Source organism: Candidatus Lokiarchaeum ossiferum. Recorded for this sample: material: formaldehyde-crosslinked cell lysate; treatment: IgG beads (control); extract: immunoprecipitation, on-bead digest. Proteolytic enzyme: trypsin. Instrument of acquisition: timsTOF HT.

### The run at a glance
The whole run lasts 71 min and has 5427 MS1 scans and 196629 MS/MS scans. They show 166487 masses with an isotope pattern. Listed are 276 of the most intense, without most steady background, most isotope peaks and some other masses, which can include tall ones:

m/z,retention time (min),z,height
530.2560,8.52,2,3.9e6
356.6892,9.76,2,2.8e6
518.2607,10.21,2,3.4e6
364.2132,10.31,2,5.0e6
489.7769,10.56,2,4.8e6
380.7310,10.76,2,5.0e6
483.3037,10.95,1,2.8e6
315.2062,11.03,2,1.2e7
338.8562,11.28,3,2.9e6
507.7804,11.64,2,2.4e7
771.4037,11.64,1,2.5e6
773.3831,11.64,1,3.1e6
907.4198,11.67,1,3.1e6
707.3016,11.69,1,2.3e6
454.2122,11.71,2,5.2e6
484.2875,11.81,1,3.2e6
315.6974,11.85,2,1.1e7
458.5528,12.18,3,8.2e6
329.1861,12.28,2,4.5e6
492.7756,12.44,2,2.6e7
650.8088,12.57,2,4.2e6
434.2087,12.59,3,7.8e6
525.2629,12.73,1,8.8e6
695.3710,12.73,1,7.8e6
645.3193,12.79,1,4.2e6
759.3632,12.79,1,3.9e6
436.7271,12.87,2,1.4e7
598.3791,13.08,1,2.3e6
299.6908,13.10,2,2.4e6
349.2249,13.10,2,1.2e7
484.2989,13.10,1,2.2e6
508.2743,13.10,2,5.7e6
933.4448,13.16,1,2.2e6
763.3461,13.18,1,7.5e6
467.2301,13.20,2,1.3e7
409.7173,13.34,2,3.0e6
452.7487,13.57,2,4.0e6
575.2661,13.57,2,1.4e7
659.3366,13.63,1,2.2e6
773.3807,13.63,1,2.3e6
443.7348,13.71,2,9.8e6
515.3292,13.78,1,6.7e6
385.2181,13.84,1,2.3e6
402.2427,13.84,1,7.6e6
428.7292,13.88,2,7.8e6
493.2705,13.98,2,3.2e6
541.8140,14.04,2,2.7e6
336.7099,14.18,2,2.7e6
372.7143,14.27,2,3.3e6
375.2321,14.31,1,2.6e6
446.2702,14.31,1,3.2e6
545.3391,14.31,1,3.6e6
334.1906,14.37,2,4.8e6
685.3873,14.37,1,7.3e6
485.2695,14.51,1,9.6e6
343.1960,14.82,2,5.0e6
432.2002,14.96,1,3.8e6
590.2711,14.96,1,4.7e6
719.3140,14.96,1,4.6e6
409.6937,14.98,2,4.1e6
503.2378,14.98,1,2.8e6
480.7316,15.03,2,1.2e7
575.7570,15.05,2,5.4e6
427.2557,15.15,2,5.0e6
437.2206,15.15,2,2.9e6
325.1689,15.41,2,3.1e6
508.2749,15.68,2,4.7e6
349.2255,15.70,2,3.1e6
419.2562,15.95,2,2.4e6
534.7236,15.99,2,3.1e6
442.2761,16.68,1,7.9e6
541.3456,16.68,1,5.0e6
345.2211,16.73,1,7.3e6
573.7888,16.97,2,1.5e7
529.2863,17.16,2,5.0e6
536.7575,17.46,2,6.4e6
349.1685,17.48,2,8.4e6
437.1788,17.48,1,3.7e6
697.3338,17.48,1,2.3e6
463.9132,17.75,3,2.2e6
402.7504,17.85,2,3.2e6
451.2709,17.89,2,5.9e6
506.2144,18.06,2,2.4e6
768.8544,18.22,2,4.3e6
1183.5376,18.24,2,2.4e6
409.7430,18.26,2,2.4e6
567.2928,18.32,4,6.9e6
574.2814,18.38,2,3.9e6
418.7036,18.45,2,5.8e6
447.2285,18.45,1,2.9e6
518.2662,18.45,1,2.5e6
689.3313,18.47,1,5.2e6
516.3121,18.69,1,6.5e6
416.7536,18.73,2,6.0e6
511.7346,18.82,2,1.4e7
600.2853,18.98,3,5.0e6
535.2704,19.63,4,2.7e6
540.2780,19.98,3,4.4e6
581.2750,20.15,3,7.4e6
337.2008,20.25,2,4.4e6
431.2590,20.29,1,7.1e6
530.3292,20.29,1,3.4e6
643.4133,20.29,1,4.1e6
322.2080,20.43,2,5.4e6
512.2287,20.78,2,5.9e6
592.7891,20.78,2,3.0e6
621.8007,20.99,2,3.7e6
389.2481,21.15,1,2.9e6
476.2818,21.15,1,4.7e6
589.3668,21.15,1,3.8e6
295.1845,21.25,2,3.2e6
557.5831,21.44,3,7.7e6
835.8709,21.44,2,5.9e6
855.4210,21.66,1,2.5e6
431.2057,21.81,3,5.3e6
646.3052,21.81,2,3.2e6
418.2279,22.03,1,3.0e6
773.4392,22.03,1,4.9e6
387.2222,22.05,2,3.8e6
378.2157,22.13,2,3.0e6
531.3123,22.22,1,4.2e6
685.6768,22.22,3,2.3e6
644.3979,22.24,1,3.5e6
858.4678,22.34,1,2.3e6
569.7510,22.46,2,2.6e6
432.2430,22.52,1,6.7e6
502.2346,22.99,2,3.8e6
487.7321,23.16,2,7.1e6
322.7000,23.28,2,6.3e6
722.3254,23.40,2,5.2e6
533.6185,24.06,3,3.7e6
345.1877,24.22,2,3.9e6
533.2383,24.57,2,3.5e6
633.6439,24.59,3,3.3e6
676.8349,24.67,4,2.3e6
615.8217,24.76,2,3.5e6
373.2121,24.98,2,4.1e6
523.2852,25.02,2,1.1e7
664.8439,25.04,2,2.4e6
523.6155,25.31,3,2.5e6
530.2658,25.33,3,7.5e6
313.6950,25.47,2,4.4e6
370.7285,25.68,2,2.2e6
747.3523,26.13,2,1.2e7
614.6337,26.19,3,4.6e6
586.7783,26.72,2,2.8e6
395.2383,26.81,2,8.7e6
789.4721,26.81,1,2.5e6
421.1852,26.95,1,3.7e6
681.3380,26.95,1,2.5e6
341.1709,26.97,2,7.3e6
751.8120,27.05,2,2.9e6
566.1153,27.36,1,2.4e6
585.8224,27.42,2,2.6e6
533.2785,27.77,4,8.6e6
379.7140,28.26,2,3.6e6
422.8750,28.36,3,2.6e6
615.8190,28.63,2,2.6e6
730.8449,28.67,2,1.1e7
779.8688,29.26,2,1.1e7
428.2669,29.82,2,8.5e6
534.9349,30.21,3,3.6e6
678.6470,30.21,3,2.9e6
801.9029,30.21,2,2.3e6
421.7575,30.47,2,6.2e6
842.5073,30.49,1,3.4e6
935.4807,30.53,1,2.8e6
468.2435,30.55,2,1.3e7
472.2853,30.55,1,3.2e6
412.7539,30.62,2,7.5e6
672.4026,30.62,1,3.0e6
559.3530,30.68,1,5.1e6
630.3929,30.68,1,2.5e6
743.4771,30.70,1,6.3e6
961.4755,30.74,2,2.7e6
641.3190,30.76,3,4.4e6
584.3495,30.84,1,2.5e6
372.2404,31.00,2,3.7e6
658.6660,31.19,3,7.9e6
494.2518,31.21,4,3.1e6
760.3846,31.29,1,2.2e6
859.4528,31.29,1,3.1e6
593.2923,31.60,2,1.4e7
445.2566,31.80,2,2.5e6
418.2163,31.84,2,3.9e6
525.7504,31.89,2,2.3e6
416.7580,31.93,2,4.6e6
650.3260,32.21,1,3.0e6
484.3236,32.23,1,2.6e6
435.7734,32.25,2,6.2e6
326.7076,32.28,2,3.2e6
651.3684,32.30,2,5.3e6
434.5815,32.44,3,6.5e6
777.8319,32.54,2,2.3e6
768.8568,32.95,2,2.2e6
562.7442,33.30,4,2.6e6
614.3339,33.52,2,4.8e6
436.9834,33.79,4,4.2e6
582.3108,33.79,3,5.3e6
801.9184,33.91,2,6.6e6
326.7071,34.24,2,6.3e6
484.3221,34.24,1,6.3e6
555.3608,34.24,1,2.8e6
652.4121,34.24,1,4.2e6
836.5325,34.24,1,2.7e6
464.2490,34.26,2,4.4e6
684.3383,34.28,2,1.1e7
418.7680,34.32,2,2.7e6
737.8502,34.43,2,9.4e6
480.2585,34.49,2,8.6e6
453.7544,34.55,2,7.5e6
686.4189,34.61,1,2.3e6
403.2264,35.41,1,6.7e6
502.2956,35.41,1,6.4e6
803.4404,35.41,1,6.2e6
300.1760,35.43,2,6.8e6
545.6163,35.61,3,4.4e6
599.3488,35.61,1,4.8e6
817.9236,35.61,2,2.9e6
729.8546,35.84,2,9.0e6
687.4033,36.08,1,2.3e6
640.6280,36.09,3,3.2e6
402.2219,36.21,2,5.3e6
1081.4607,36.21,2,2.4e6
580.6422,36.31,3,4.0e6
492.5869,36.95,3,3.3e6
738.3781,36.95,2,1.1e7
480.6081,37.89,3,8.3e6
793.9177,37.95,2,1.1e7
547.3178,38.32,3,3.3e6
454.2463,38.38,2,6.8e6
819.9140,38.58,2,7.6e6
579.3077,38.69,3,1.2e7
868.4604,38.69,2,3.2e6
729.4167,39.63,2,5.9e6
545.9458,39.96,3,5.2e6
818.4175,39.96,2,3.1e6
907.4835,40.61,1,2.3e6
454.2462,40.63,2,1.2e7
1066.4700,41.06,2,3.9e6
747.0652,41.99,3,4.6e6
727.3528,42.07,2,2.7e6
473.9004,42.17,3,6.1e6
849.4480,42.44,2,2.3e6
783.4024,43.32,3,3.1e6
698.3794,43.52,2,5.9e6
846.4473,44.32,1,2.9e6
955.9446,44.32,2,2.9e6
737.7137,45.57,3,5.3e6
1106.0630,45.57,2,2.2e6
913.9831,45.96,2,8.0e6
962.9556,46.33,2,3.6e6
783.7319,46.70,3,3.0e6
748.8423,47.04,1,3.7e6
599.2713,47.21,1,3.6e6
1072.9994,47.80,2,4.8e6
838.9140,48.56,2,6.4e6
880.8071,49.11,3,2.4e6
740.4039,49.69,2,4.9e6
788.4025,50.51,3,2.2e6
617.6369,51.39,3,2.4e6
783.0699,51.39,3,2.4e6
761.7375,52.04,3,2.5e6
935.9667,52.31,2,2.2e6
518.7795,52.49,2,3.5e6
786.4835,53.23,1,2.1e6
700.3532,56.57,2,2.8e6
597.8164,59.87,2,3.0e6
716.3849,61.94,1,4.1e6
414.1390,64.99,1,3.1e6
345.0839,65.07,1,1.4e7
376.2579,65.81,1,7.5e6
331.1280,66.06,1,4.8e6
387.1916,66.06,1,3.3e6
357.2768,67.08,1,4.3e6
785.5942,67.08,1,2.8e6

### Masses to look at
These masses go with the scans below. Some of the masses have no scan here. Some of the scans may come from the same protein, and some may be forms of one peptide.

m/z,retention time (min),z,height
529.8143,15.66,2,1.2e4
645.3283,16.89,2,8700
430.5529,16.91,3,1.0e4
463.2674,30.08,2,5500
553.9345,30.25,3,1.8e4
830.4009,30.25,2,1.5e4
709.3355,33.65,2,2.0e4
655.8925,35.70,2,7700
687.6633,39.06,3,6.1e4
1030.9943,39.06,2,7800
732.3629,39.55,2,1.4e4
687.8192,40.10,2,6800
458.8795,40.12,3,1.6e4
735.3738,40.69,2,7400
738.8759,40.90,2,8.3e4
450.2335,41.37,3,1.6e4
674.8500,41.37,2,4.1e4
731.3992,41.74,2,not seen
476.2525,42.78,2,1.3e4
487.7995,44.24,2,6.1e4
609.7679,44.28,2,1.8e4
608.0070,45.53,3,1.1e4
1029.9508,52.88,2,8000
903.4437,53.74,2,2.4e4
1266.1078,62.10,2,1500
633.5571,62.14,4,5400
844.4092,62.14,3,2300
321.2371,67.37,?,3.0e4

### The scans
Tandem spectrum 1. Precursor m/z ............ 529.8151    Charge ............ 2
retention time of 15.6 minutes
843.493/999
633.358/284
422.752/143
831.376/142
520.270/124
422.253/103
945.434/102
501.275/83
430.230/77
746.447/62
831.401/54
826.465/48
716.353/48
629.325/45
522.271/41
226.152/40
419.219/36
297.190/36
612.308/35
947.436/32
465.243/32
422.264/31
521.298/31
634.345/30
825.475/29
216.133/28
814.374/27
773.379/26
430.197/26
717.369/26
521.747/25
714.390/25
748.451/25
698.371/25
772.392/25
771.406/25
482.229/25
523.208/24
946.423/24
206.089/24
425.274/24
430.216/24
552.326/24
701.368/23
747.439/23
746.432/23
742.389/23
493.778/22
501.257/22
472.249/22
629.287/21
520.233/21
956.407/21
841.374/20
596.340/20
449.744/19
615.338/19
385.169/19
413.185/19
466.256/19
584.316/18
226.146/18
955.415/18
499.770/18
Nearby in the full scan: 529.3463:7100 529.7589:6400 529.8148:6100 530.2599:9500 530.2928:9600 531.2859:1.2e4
Best hit: SKPILTSGQK
Confidence: 99%
Assigned peaks:
419.219,y4
520.270,y5
633.358,y6
746.447,y7
843.493,y8
422.253,y8(2+)
216.133,b2
615.338,y6-H2O
825.475,y8-H2O
826.465,y8-NH3
521.298,precursor-NH3(2+)
425.274,PILT internal

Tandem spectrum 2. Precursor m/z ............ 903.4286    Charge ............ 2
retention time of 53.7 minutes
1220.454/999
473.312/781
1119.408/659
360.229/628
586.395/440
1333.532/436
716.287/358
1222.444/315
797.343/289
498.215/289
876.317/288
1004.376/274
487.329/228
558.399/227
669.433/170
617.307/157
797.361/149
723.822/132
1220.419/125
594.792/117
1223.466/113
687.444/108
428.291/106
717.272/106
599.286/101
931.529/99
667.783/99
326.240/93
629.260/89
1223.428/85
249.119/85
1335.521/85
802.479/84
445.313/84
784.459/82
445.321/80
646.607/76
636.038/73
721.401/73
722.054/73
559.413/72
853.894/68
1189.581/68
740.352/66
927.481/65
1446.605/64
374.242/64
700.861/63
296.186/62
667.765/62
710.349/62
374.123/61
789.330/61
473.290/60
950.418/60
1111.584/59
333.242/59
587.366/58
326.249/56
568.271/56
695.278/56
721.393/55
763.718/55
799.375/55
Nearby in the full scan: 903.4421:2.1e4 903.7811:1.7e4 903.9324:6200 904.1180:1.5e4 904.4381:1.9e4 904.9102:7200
Best hit: VLFLITDQC[Carbamidomethyl]SMYC[Carbamidomethyl]R
Confidence: 99%
Assigned peaks:
498.215,y3
629.260,y4
716.287,y5
876.317,y6
1004.376,y7
1119.408,y8
1220.454,y9
1333.532,y10
1446.605,y11
723.822,y11(2+)
797.343,y12(2+)
853.894,y13(2+)
360.229,b3
473.312,b4
586.395,b5
687.444,b6
802.479,b7
669.433,b6-H2O
784.459,b7-H2O
445.321,a4
558.399,a5
374.242,LFL internal
487.329,LFLI internal

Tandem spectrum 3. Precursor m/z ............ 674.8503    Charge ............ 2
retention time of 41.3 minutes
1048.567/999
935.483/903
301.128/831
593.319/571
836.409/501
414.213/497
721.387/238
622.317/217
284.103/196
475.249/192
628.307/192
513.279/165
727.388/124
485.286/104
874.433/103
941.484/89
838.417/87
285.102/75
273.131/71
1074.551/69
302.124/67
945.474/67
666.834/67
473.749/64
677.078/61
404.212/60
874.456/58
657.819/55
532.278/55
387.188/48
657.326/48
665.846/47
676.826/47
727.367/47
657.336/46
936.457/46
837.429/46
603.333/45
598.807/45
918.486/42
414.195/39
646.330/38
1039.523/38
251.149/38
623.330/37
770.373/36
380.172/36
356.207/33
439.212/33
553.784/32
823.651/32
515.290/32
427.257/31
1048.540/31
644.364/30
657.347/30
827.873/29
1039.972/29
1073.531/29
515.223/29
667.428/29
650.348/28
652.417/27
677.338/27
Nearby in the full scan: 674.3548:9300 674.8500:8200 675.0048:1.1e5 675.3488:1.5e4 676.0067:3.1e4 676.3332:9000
Best hit: YHIVDVFAQEK
Confidence: 99%
Assigned peaks:
404.212,y3
475.249,y4
622.317,y5
721.387,y6
836.409,y7
935.483,y8
1048.567,y9
593.319,y10(2+)
301.128,b2
414.213,b3
513.279,b4
628.307,b5
727.388,b6
874.456,b7
945.474,b8
1073.531,b9
387.188,y3-NH3
273.131,a2
485.286,a4
665.846,precursor-H2O(2+)
251.149,HI internal
427.257,IVDV internal

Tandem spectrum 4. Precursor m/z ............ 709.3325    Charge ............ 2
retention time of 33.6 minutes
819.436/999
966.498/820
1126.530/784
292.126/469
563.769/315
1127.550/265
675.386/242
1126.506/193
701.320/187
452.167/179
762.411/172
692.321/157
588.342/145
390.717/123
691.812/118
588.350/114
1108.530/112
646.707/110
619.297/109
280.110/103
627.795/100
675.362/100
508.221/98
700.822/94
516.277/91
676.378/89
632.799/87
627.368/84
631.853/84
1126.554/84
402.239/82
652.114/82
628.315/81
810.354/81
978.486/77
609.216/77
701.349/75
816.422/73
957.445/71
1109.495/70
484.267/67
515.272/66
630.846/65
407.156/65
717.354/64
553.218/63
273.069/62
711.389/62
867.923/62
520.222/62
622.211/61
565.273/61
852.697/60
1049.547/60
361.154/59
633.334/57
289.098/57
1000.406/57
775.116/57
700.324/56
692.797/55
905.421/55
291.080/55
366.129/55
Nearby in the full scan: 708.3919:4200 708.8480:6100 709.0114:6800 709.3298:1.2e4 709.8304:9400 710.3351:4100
Best hit: YQC[Carbamidomethyl]FGSSSVNIR
Confidence: 99%
Assigned peaks:
402.239,y3
588.350,y5
675.386,y6
762.411,y7
819.436,y8
966.498,y9
1126.530,y10
563.769,y10(2+)
627.795,y11(2+)
292.126,b2
452.167,b3
1108.530,y10-H2O
1109.495,y10-NH3
619.297,y11-NH3(2+)
700.324,precursor-H2O(2+)
700.822,precursor-NH3(2+)
289.098,QC[Carbamidomethyl] internal

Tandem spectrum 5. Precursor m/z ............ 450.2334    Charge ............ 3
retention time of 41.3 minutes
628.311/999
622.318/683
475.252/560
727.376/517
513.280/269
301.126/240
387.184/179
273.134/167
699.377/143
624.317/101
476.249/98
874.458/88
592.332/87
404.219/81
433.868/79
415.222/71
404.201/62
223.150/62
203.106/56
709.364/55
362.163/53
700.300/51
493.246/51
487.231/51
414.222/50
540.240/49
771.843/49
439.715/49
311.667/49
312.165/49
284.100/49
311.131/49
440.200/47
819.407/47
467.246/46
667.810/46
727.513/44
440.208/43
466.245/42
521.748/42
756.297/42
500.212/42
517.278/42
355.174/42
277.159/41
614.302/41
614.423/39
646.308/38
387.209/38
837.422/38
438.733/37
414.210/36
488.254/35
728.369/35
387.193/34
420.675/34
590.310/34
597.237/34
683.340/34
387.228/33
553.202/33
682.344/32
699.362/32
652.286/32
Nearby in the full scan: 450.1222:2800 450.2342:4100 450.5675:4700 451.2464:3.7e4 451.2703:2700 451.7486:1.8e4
The same neutral mass as scan 3, in a different charge state and at about the same time. Recurring here: that scan's b3, b4, b5, b6, b7, y3, y4 and y5.
Best hit: YHIVDVFAQEK
Confidence: 99%
Assigned peaks:
404.219,y3
475.252,y4
622.318,y5
311.667,y5(2+)
301.126,b2
414.210,b3
513.280,b4
628.311,b5
727.376,b6
874.458,b7
387.184,y3-NH3
709.364,b6-H2O
273.134,a2

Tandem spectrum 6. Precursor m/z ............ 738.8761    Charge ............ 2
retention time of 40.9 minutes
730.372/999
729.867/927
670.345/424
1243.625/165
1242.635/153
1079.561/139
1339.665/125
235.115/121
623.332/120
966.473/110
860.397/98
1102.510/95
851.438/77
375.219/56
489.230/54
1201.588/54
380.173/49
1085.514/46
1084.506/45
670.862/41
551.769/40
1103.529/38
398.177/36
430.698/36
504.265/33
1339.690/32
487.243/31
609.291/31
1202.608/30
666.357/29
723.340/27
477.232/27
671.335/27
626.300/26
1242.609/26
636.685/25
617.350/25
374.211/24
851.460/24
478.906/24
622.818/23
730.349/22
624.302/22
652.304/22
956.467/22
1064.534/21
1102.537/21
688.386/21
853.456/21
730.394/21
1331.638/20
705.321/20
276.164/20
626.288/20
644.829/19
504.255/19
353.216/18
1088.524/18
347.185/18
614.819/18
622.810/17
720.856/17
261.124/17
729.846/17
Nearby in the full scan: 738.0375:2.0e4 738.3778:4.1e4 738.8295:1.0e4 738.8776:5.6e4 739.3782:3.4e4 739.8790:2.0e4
Best hit: HPYLDYALEVEK
Confidence: 99%
Assigned peaks:
375.219,y3
504.265,y4
617.350,y5
688.386,y6
851.460,y7
966.473,y8
1079.561,y9
1242.635,y10
1339.690,y11
670.345,y11(2+)
235.115,b2
398.177,b3
626.288,b5
860.397,b7
430.698,b7(2+)
487.243,b8(2+)
1102.510,b9
551.769,b9(2+)
1201.588,b10
380.173,b3-H2O
1084.506,b9-H2O
729.867,precursor-H2O(2+)
730.349,precursor-NH3(2+)
261.124,PY internal
477.232,YALE internal
489.230,PYLD internal
730.372,precursor-H2O(2+) 13C
1085.514,b9-H2O 13C

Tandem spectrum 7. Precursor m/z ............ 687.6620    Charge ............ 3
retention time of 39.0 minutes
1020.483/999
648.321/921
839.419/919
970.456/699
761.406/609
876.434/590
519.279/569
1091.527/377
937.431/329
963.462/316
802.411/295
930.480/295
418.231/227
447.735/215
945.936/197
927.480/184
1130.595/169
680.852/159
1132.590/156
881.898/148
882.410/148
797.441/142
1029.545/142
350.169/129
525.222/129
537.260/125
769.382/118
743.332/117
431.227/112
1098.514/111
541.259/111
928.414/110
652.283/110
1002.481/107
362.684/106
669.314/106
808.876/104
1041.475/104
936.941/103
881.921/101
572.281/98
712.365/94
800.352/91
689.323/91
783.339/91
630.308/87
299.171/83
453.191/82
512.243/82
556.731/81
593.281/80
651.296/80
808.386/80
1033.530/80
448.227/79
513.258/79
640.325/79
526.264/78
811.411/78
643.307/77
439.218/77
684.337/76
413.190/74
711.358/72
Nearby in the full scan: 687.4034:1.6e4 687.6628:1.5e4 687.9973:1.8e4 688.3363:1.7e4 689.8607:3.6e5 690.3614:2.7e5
Best hit: GLQFGHAGAMAGSDLETAEAK
Confidence: 99%
Assigned peaks:
418.231,y4
519.279,y5
648.321,y6
761.406,y7
876.434,y8
963.462,y9
1020.483,y10
1091.527,y11
808.386,y17(2+)
881.898,y18(2+)
945.936,y19(2+)
1002.481,y20(2+)
299.171,b3
640.325,b6
711.358,b7
839.419,b9
970.456,b10
1098.514,b12
593.281,b13(2+)
630.308,y6-H2O
537.260,y11-H2O(2+)
936.941,y19-H2O(2+)
937.431,y19-NH3(2+)
512.243,b11-H2O(2+)

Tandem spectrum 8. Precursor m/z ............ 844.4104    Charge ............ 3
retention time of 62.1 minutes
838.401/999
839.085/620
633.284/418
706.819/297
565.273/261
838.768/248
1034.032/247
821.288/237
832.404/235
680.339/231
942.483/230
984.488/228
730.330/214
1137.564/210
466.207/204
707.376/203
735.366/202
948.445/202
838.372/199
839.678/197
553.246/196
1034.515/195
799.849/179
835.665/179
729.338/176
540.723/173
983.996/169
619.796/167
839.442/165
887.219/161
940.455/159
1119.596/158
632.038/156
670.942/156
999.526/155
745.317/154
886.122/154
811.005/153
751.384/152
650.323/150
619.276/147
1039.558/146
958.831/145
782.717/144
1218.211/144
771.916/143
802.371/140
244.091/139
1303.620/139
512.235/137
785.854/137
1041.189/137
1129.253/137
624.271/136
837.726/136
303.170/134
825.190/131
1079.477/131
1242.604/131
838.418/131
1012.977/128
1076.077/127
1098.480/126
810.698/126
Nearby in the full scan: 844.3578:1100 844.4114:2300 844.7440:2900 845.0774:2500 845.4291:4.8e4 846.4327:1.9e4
Best hit: EAGAHVPSTYDHFGELIAEVFNK
Confidence: 90%
Assigned peaks:
707.376,y6
1119.596,y10
983.996,y17(2+)
1137.564,y20(2+)
466.207,b5
565.273,b6
633.284,b12(2+)
706.819,b13(2+)
799.849,b15(2+)
948.445,b18(2+)
1012.977,b19(2+)
751.384,y13-NH3(2+)
832.404,b9-H2O
624.271,b12-H2O(2+)
838.401,precursor-H2O(3+)

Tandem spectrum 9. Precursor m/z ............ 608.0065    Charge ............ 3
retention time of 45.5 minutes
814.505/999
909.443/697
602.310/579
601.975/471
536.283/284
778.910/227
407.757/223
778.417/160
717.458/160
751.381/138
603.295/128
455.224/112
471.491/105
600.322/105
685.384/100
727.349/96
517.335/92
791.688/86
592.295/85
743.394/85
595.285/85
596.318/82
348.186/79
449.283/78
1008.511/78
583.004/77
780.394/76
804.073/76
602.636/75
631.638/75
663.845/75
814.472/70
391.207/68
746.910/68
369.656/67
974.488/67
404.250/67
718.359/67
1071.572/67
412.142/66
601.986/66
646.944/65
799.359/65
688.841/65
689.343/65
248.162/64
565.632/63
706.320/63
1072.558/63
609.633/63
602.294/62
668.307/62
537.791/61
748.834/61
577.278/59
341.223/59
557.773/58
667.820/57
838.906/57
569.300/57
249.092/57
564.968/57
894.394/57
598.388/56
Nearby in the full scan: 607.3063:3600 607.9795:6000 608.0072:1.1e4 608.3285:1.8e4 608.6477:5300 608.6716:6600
Best hit: SLLHSNAGEVPSILVGTK
Confidence: 90%
Assigned peaks:
248.162,y2
404.250,y4
517.335,y5
717.458,y7
814.505,y8
407.757,y8(2+)
780.394,b8
909.443,b9
455.224,b9(2+)
1008.511,b10

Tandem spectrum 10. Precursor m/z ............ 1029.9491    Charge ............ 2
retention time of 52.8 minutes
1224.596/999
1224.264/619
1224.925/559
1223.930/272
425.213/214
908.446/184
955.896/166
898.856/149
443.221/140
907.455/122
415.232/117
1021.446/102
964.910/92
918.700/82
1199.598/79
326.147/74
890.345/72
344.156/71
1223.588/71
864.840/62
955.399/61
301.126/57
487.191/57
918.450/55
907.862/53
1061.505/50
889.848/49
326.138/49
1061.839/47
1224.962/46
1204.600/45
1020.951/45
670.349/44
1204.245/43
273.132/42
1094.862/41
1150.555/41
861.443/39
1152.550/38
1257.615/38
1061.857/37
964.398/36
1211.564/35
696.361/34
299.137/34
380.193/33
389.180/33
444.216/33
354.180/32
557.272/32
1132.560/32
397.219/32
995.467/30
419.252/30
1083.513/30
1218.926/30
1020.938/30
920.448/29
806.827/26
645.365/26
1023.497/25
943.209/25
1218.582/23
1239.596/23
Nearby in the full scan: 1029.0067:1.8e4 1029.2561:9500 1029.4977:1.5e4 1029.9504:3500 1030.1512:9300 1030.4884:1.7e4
Best hit: NWGETMEQYHNSYSSLL
Confidence: 90%
Assigned peaks:
419.252,y4
920.448,y8
1083.513,y9
1211.564,y10
301.126,b2
487.191,b4
907.862,b15(2+)
964.398,b16(2+)
898.856,b15-H2O(2+)
955.399,b16-H2O(2+)
955.896,b16-NH3(2+)
273.132,a2
1020.938,precursor-H2O(2+)
1021.446,precursor-NH3(2+)

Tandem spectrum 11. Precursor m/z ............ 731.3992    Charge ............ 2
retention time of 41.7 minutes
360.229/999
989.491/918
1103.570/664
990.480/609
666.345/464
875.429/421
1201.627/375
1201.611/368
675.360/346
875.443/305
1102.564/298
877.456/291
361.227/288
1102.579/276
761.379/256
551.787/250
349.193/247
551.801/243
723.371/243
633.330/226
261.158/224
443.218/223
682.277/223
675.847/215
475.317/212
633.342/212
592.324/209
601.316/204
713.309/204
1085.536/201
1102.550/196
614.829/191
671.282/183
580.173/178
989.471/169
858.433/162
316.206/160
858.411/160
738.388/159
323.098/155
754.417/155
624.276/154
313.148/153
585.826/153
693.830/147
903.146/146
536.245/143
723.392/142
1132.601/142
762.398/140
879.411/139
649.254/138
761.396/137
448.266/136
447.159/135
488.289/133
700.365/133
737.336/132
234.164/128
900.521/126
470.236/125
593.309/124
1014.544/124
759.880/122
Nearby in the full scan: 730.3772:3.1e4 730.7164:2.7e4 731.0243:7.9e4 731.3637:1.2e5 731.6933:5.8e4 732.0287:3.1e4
Best hit: IFVLNNQGQVMAK
Confidence: 99%
Assigned peaks:
349.193,y3
448.266,y4
633.342,y6
761.396,y7
875.443,y8
989.491,y9
1102.564,y10
551.787,y10(2+)
1201.627,y11
601.316,y11(2+)
261.158,b2
360.229,b3
1014.544,b9
858.411,y8-NH3
1085.536,y10-NH3
666.345,y12-NH3(2+)
470.236,LNNQ internal

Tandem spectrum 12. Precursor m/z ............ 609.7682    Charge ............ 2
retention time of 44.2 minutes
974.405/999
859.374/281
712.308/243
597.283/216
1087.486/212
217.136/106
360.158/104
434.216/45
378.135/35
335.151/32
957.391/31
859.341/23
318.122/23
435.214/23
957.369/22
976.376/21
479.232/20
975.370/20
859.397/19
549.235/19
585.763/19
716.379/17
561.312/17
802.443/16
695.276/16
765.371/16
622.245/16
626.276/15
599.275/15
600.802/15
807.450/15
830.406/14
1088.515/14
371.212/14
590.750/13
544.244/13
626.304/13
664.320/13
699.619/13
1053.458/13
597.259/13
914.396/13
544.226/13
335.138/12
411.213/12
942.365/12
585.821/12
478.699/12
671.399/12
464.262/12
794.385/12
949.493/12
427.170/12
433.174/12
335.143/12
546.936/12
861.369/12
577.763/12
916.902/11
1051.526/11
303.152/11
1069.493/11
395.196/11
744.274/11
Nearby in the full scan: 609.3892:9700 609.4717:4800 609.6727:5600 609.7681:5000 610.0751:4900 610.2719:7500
Best hit: MIDFDYVC[Carbamidomethyl]R
Confidence: 99%
Assigned peaks:
335.151,y2
434.216,y3
597.283,y4
712.308,y5
859.374,y6
974.405,y7
1087.486,y8
544.244,y8(2+)
360.158,b3
622.245,b5
318.122,y2-NH3
695.276,y5-NH3
957.369,y7-NH3
478.699,y7-H2O(2+)
1069.493,y8-H2O
217.136,a2

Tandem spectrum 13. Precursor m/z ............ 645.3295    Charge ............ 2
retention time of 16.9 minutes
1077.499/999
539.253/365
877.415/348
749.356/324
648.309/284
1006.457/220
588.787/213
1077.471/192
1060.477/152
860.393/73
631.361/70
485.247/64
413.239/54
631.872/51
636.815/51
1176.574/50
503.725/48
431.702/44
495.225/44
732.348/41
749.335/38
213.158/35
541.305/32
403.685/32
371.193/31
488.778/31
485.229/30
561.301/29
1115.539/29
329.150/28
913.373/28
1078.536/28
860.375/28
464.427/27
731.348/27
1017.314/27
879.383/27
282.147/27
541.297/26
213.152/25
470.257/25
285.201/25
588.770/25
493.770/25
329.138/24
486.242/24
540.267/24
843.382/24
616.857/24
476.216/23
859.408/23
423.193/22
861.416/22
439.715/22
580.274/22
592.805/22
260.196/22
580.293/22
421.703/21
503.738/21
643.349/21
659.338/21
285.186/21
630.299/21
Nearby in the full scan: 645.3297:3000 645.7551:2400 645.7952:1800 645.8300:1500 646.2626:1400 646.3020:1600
Best hit: IVAEQTYNSHK
Confidence: 99%
Assigned peaks:
485.247,y4
648.309,y5
749.356,y6
877.415,y7
1006.457,y8
503.738,y8(2+)
1077.499,y9
539.253,y9(2+)
1176.574,y10
588.787,y10(2+)
213.158,b2
413.239,b4
541.297,b5
630.299,y5-H2O
731.348,y6-H2O
859.408,y7-H2O
860.393,y7-NH3
495.225,y8-NH3(2+)
1060.477,y9-NH3
580.274,y10-NH3(2+)
636.815,precursor-NH3(2+)

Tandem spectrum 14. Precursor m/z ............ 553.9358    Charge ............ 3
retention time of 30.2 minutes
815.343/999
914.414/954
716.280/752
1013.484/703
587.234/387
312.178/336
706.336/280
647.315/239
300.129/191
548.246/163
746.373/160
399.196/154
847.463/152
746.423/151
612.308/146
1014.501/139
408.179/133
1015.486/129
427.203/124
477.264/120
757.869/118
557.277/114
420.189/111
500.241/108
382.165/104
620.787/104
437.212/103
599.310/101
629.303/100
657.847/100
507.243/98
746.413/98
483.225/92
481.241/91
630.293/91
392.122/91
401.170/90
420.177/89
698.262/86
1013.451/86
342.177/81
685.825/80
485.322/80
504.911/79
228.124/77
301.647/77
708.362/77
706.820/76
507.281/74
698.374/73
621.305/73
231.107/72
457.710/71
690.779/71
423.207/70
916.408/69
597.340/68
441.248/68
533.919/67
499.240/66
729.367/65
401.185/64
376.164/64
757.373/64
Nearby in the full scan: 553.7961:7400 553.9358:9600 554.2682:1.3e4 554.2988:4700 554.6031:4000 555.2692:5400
Best hit: FTGNQVVVVEC[Carbamidomethyl]DHR
Confidence: 99%
Assigned peaks:
312.178,y2
427.203,y3
587.234,y4
716.280,y5
815.343,y6
408.179,y6(2+)
914.414,y7
457.710,y7(2+)
1013.484,y8
507.243,y8(2+)
706.336,y12(2+)
504.911,y13(3+)
420.189,b4
548.246,b5
647.315,b6
746.373,b7
698.262,y5-H2O
629.303,b6-H2O
630.293,b6-NH3
729.367,b7-NH3
300.129,GNQ internal
342.177,NQV internal
399.196,GNQV internal
441.248,NQVV internal

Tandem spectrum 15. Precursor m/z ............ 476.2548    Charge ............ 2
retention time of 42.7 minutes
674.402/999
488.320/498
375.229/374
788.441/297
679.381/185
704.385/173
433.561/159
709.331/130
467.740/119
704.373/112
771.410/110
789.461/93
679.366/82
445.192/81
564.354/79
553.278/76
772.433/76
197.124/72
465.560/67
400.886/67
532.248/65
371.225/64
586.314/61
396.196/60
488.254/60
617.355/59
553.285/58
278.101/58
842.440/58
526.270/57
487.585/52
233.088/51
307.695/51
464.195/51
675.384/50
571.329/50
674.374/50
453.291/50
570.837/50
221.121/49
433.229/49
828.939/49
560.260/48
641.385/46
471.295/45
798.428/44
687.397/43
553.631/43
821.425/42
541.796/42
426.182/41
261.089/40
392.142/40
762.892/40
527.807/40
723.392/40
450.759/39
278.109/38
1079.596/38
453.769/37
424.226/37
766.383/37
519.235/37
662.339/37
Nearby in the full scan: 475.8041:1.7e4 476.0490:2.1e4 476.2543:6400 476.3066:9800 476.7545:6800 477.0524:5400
Best hit: YNWLISR
Confidence: 90%
Assigned peaks:
375.229,y3
488.320,y4
674.402,y5
788.441,y6
278.109,b2
464.195,b3
471.295,y4-NH3
771.410,y6-NH3
261.089,b2-NH3
560.260,b4-NH3
467.740,precursor-NH3(2+)

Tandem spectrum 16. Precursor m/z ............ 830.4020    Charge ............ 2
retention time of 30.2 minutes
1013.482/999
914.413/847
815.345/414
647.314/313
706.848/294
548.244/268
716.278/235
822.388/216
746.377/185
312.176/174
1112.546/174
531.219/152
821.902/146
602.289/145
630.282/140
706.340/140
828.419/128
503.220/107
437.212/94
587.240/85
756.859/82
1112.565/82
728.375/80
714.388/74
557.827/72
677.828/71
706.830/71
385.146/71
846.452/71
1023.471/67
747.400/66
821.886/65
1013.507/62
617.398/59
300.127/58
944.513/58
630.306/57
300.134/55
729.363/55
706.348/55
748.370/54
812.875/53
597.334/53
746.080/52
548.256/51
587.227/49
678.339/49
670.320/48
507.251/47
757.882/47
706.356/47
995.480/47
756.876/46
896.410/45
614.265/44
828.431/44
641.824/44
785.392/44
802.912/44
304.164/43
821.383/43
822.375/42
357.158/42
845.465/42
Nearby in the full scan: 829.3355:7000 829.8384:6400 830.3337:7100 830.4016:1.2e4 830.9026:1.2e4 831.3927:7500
The same neutral mass as scan 14, in a different charge state and at about the same time. The peaks in common include scan 14's y2, y4, y5, y6, y7, y8, y8(2+) and y12(2+).
Best hit: FTGNQVVVVEC[Carbamidomethyl]DHR
Confidence: 99%
Assigned peaks:
312.176,y2
587.240,y4
716.278,y5
815.345,y6
914.413,y7
1013.482,y8
507.251,y8(2+)
1112.546,y9
677.828,y11(2+)
706.340,y12(2+)
756.859,y13(2+)
548.244,b5
647.314,b6
746.377,b7
944.513,b9
896.410,y7-H2O
995.480,y8-H2O
548.256,y9-NH3(2+)
531.219,b5-NH3
630.282,b6-NH3
728.375,b7-H2O
729.363,b7-NH3
828.431,b8-NH3
821.383,precursor-H2O(2+)
821.886,precursor-NH3(2+)
300.127,GNQ internal

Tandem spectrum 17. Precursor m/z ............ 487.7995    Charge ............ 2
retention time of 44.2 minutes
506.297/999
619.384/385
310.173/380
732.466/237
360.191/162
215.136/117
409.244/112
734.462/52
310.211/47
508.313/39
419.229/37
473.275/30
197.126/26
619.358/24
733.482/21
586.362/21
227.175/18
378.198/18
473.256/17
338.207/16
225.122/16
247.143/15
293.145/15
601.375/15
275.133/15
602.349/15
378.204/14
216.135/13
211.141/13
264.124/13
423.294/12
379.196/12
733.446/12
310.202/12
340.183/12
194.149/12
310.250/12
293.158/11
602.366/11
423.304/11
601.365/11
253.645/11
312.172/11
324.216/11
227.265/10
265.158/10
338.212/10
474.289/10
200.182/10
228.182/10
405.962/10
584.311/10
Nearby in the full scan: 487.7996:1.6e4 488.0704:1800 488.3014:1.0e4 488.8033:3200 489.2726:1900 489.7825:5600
Best hit: EIIIPVYK
Confidence: 99%
Assigned peaks:
310.173,y2
409.244,y3
506.297,y4
619.384,y5
732.466,y6
602.349,y5-NH3
225.122,b2-H2O
338.207,b3-H2O
215.136,a2
227.175,II internal
310.211,IPV internal
360.191,PVY internal
423.294,IIPV internal
473.275,IPVY internal

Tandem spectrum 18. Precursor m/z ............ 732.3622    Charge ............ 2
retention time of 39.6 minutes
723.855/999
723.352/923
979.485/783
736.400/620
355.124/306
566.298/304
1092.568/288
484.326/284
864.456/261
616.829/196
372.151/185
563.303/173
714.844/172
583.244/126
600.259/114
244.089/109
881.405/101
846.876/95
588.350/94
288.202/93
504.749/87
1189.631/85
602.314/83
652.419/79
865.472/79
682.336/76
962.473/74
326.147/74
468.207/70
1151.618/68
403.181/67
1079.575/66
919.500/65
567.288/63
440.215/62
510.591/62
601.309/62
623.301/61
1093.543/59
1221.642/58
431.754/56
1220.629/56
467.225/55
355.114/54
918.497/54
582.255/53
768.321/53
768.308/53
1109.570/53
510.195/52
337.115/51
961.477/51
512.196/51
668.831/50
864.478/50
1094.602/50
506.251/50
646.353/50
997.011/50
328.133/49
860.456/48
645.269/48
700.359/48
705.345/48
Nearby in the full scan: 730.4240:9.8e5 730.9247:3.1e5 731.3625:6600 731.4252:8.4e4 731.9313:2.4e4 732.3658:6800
Best hit: QDQIDQGIDYIR
Confidence: 99%
Assigned peaks:
288.202,y2
566.298,y4
736.400,y6
864.456,y7
979.485,y8
1092.568,y9
1220.629,y10
244.089,b2
372.151,b3
600.259,b5
961.477,y8-H2O
602.314,y10-NH3(2+)
355.124,b3-NH3
467.225,b4-H2O
468.207,b4-NH3
582.255,b5-H2O
583.244,b5-NH3
768.321,b7-NH3
881.405,b8-NH3
723.352,precursor-H2O(2+)
723.855,precursor-NH3(2+)
1221.642,y10 13C

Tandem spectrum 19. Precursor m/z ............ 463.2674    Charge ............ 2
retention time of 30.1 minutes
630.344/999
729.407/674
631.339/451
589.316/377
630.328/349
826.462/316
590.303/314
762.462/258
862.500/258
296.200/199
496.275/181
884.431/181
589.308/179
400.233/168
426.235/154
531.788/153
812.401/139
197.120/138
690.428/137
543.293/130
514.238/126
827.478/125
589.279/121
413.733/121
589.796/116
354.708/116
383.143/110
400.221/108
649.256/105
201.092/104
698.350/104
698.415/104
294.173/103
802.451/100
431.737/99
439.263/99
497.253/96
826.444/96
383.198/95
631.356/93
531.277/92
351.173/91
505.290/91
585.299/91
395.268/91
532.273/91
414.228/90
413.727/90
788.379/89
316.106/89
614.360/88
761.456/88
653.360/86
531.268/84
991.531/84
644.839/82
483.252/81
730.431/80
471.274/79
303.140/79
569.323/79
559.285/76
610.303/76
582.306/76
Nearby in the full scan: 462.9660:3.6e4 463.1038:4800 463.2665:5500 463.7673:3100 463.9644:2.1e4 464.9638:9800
Best hit: VPVVMPQR
Confidence: 99%
Assigned peaks:
400.233,y3
531.268,y4
630.344,y5
729.407,y6
826.462,y7
413.733,y7(2+)
296.200,b3
395.268,b4
383.198,y3-NH3
514.238,y4-NH3

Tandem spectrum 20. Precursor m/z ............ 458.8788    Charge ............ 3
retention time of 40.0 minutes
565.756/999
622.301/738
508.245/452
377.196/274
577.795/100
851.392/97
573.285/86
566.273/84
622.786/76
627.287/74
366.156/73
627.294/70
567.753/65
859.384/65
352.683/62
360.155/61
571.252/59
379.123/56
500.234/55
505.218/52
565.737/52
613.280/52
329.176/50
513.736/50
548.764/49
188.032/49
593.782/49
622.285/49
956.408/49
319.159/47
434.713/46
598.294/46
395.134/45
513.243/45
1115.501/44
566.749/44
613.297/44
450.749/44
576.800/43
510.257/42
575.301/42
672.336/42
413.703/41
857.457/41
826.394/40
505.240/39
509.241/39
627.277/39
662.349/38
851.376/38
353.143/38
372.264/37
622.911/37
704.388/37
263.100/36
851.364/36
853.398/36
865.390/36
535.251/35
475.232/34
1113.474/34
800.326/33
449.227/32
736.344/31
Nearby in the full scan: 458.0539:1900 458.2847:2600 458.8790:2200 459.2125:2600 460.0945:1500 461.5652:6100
Best hit: MIDFDYVC[Carbamidomethyl]RR
Confidence: 99%
Assigned peaks:
377.196,y5(2+)
434.713,y6(2+)
508.245,y7(2+)
565.756,y8(2+)
622.301,y9(2+)
360.155,b3
851.376,y6-NH3
1113.474,y8-NH3
613.297,y9-H2O(2+)

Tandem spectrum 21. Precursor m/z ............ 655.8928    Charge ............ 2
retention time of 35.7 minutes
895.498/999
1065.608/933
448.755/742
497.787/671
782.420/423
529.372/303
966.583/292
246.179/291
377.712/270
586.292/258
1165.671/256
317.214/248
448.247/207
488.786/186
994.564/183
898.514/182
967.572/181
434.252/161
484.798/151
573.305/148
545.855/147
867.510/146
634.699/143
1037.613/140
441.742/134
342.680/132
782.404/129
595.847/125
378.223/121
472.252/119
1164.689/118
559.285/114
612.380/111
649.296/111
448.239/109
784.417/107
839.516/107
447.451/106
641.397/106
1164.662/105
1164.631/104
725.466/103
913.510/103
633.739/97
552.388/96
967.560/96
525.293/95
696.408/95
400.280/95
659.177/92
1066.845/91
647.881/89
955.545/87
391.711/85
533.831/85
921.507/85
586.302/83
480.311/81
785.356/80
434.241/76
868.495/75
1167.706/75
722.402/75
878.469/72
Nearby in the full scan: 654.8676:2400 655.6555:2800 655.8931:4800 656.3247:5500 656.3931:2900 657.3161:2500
Best hit: unassigned

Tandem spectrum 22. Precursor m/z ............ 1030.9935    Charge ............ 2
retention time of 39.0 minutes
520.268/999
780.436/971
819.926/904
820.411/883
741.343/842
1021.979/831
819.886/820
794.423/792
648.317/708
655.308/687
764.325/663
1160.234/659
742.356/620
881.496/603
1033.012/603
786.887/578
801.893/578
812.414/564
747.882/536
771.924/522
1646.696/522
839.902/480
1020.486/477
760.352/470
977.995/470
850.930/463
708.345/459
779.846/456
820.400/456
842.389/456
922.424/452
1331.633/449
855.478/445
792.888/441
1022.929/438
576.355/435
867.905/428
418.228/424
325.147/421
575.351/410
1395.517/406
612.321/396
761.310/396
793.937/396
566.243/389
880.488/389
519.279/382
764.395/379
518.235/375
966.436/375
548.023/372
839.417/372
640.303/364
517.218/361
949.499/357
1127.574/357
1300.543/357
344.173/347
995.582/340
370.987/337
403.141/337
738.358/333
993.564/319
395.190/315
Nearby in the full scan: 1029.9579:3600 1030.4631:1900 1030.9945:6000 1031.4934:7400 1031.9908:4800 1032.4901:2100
The same neutral mass as scan 7, at another charge and at about the same time. Shared peaks include scan 7's b9, y4, y5, y6 and y10.
Best hit: GLQFGHAGAMAGSDLETAEAK
Confidence: 90%
Assigned peaks:
418.228,y4
519.279,y5
648.317,y6
1020.486,y10
839.417,b9
922.424,b19(2+)
1021.979,precursor-H2O(2+)

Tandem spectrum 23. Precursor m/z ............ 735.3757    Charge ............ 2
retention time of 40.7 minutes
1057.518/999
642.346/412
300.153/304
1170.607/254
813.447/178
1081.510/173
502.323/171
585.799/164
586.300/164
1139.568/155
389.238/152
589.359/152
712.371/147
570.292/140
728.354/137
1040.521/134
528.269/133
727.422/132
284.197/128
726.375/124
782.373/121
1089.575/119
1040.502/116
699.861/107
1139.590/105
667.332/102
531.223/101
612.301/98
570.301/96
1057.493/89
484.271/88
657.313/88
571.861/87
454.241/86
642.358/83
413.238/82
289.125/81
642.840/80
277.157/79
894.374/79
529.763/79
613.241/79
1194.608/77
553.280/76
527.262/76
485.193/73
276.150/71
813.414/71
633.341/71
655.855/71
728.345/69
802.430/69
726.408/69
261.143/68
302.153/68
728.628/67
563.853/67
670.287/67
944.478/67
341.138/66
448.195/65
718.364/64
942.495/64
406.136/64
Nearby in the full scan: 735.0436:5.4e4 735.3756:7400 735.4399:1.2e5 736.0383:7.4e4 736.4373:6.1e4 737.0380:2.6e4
Best hit: ADLIDESHSLIEK
Confidence: 99%
Assigned peaks:
389.238,y3
502.323,y4
589.359,y5
726.408,y6
813.447,y7
942.495,y8
1057.518,y9
1170.607,y10
585.799,y10(2+)
642.346,y11(2+)
699.861,y12(2+)
300.153,b3
413.238,b4
528.269,b5
657.313,b6
1081.510,b10
1194.608,b11
1040.502,y9-NH3
633.341,y11-H2O(2+)
726.375,precursor-H2O(2+)
586.300,y10(2+) 13C

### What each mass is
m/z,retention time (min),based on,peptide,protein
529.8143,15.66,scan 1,SKPILTSGQK,PhzF family phenazine biosynthesis protein (A0ABY6HVL9)
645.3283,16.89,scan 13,IVAEQTYNSHK,PD(D/E)XK endonuclease domain-containing protein (A0ABY6HSL3)
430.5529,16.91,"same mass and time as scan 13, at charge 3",IVAEQTYNSHK,PD(D/E)XK endonuclease domain-containing protein (A0ABY6HSL3)
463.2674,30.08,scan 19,VPVVMPQR,"L-lysine 2,3-aminomutase (A0ABY6HS13)"
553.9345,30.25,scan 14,FTGNQVVVVEC[Carbamidomethyl]DHR,PhzF family phenazine biosynthesis protein (A0ABY6HVL9)
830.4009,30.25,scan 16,FTGNQVVVVEC[Carbamidomethyl]DHR,PhzF family phenazine biosynthesis protein (A0ABY6HVL9)
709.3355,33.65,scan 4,YQC[Carbamidomethyl]FGSSSVNIR,PhzF family phenazine biosynthesis protein (A0ABY6HVL9)
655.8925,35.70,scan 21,no label,-
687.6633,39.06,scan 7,GLQFGHAGAMAGSDLETAEAK,ATP citrate synthase (A0ABY6HJT3)
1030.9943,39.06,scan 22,GLQFGHAGAMAGSDLETAEAK,ATP citrate synthase (A0ABY6HJT3)
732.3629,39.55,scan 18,QDQIDQGIDYIR,"L-lysine 2,3-aminomutase (A0ABY6HS13)"
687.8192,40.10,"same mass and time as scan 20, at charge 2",MIDFDYVC[Carbamidomethyl]RR,ATP citrate synthase (A0ABY6HJT3)
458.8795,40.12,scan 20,MIDFDYVC[Carbamidomethyl]RR,ATP citrate synthase (A0ABY6HJT3)
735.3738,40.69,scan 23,ADLIDESHSLIEK,GTP-binding protein (A0ABY6HVE7)
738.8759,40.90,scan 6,HPYLDYALEVEK,ATP citrate synthase (A0ABY6HJT3)
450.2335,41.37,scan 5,YHIVDVFAQEK,PhzF family phenazine biosynthesis protein (A0ABY6HVL9)
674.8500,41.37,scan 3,YHIVDVFAQEK,PhzF family phenazine biosynthesis protein (A0ABY6HVL9)
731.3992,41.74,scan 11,IFVLNNQGQVMAK,Uncharacterized protein (A0ABY6HR91)
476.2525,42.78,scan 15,YNWLISR,PhzF family phenazine biosynthesis protein (A0ABY6HVL9)
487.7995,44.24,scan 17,EIIIPVYK,ATP citrate synthase (A0ABY6HJT3)
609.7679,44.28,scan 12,MIDFDYVC[Carbamidomethyl]R,ATP citrate synthase (A0ABY6HJT3)
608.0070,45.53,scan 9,SLLHSNAGEVPSILVGTK,GTP-binding protein (A0ABY6HVE7)
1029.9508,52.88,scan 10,NWGETMEQYHNSYSSLL,PD(D/E)XK endonuclease domain-containing protein (A0ABY6HSL3)
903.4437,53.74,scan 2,VLFLITDQC[Carbamidomethyl]SMYC[Carbamidomethyl]R,"L-lysine 2,3-aminomutase (A0ABY6HS13)"
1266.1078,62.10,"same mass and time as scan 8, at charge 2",EAGAHVPSTYDHFGELIAEVFNK,ATP citrate synthase (A0ABY6HJT3)
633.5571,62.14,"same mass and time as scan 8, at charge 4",EAGAHVPSTYDHFGELIAEVFNK,ATP citrate synthase (A0ABY6HJT3)
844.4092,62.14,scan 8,EAGAHVPSTYDHFGELIAEVFNK,ATP citrate synthase (A0ABY6HJT3)
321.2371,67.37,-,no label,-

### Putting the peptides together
- Scans 1, 3, 4, 5, 14, 15 and 16: 5 peptides of PhzF family phenazine biosynthesis protein (NEF87_003860, A0ABY6HVL9). These scans cover residues 9-33, 129-138, 198-204 and 255-266 of its 307 residues.
- Scans 2, 18 and 19: 3 peptides of L-lysine 2,3-aminomutase (NEF87_002590, A0ABY6HS13). These scans cover residues 118-131, 148-159 and 204-211 of its 422 residues.
- Scans 6, 7, 8, 12, 17, 20 and 22: 6 peptides of ATP citrate synthase (NEF87_000072, A0ABY6HJT3). These scans cover residues 26-35, 63-70, 271-291, 297-319 and 518-529 of its 610 residues.
- Scans 9 and 23: 2 peptides of GTP-binding protein (NEF87_003777, A0ABY6HVE7). These scans cover residues 116-146 of its 197 residues.
- Scans 10 and 13: 2 peptides of PD(D/E)XK endonuclease domain-containing protein (NEF87_002783, A0ABY6HSL3). These scans cover residues 100-110 and 138-154 of its 154 residues.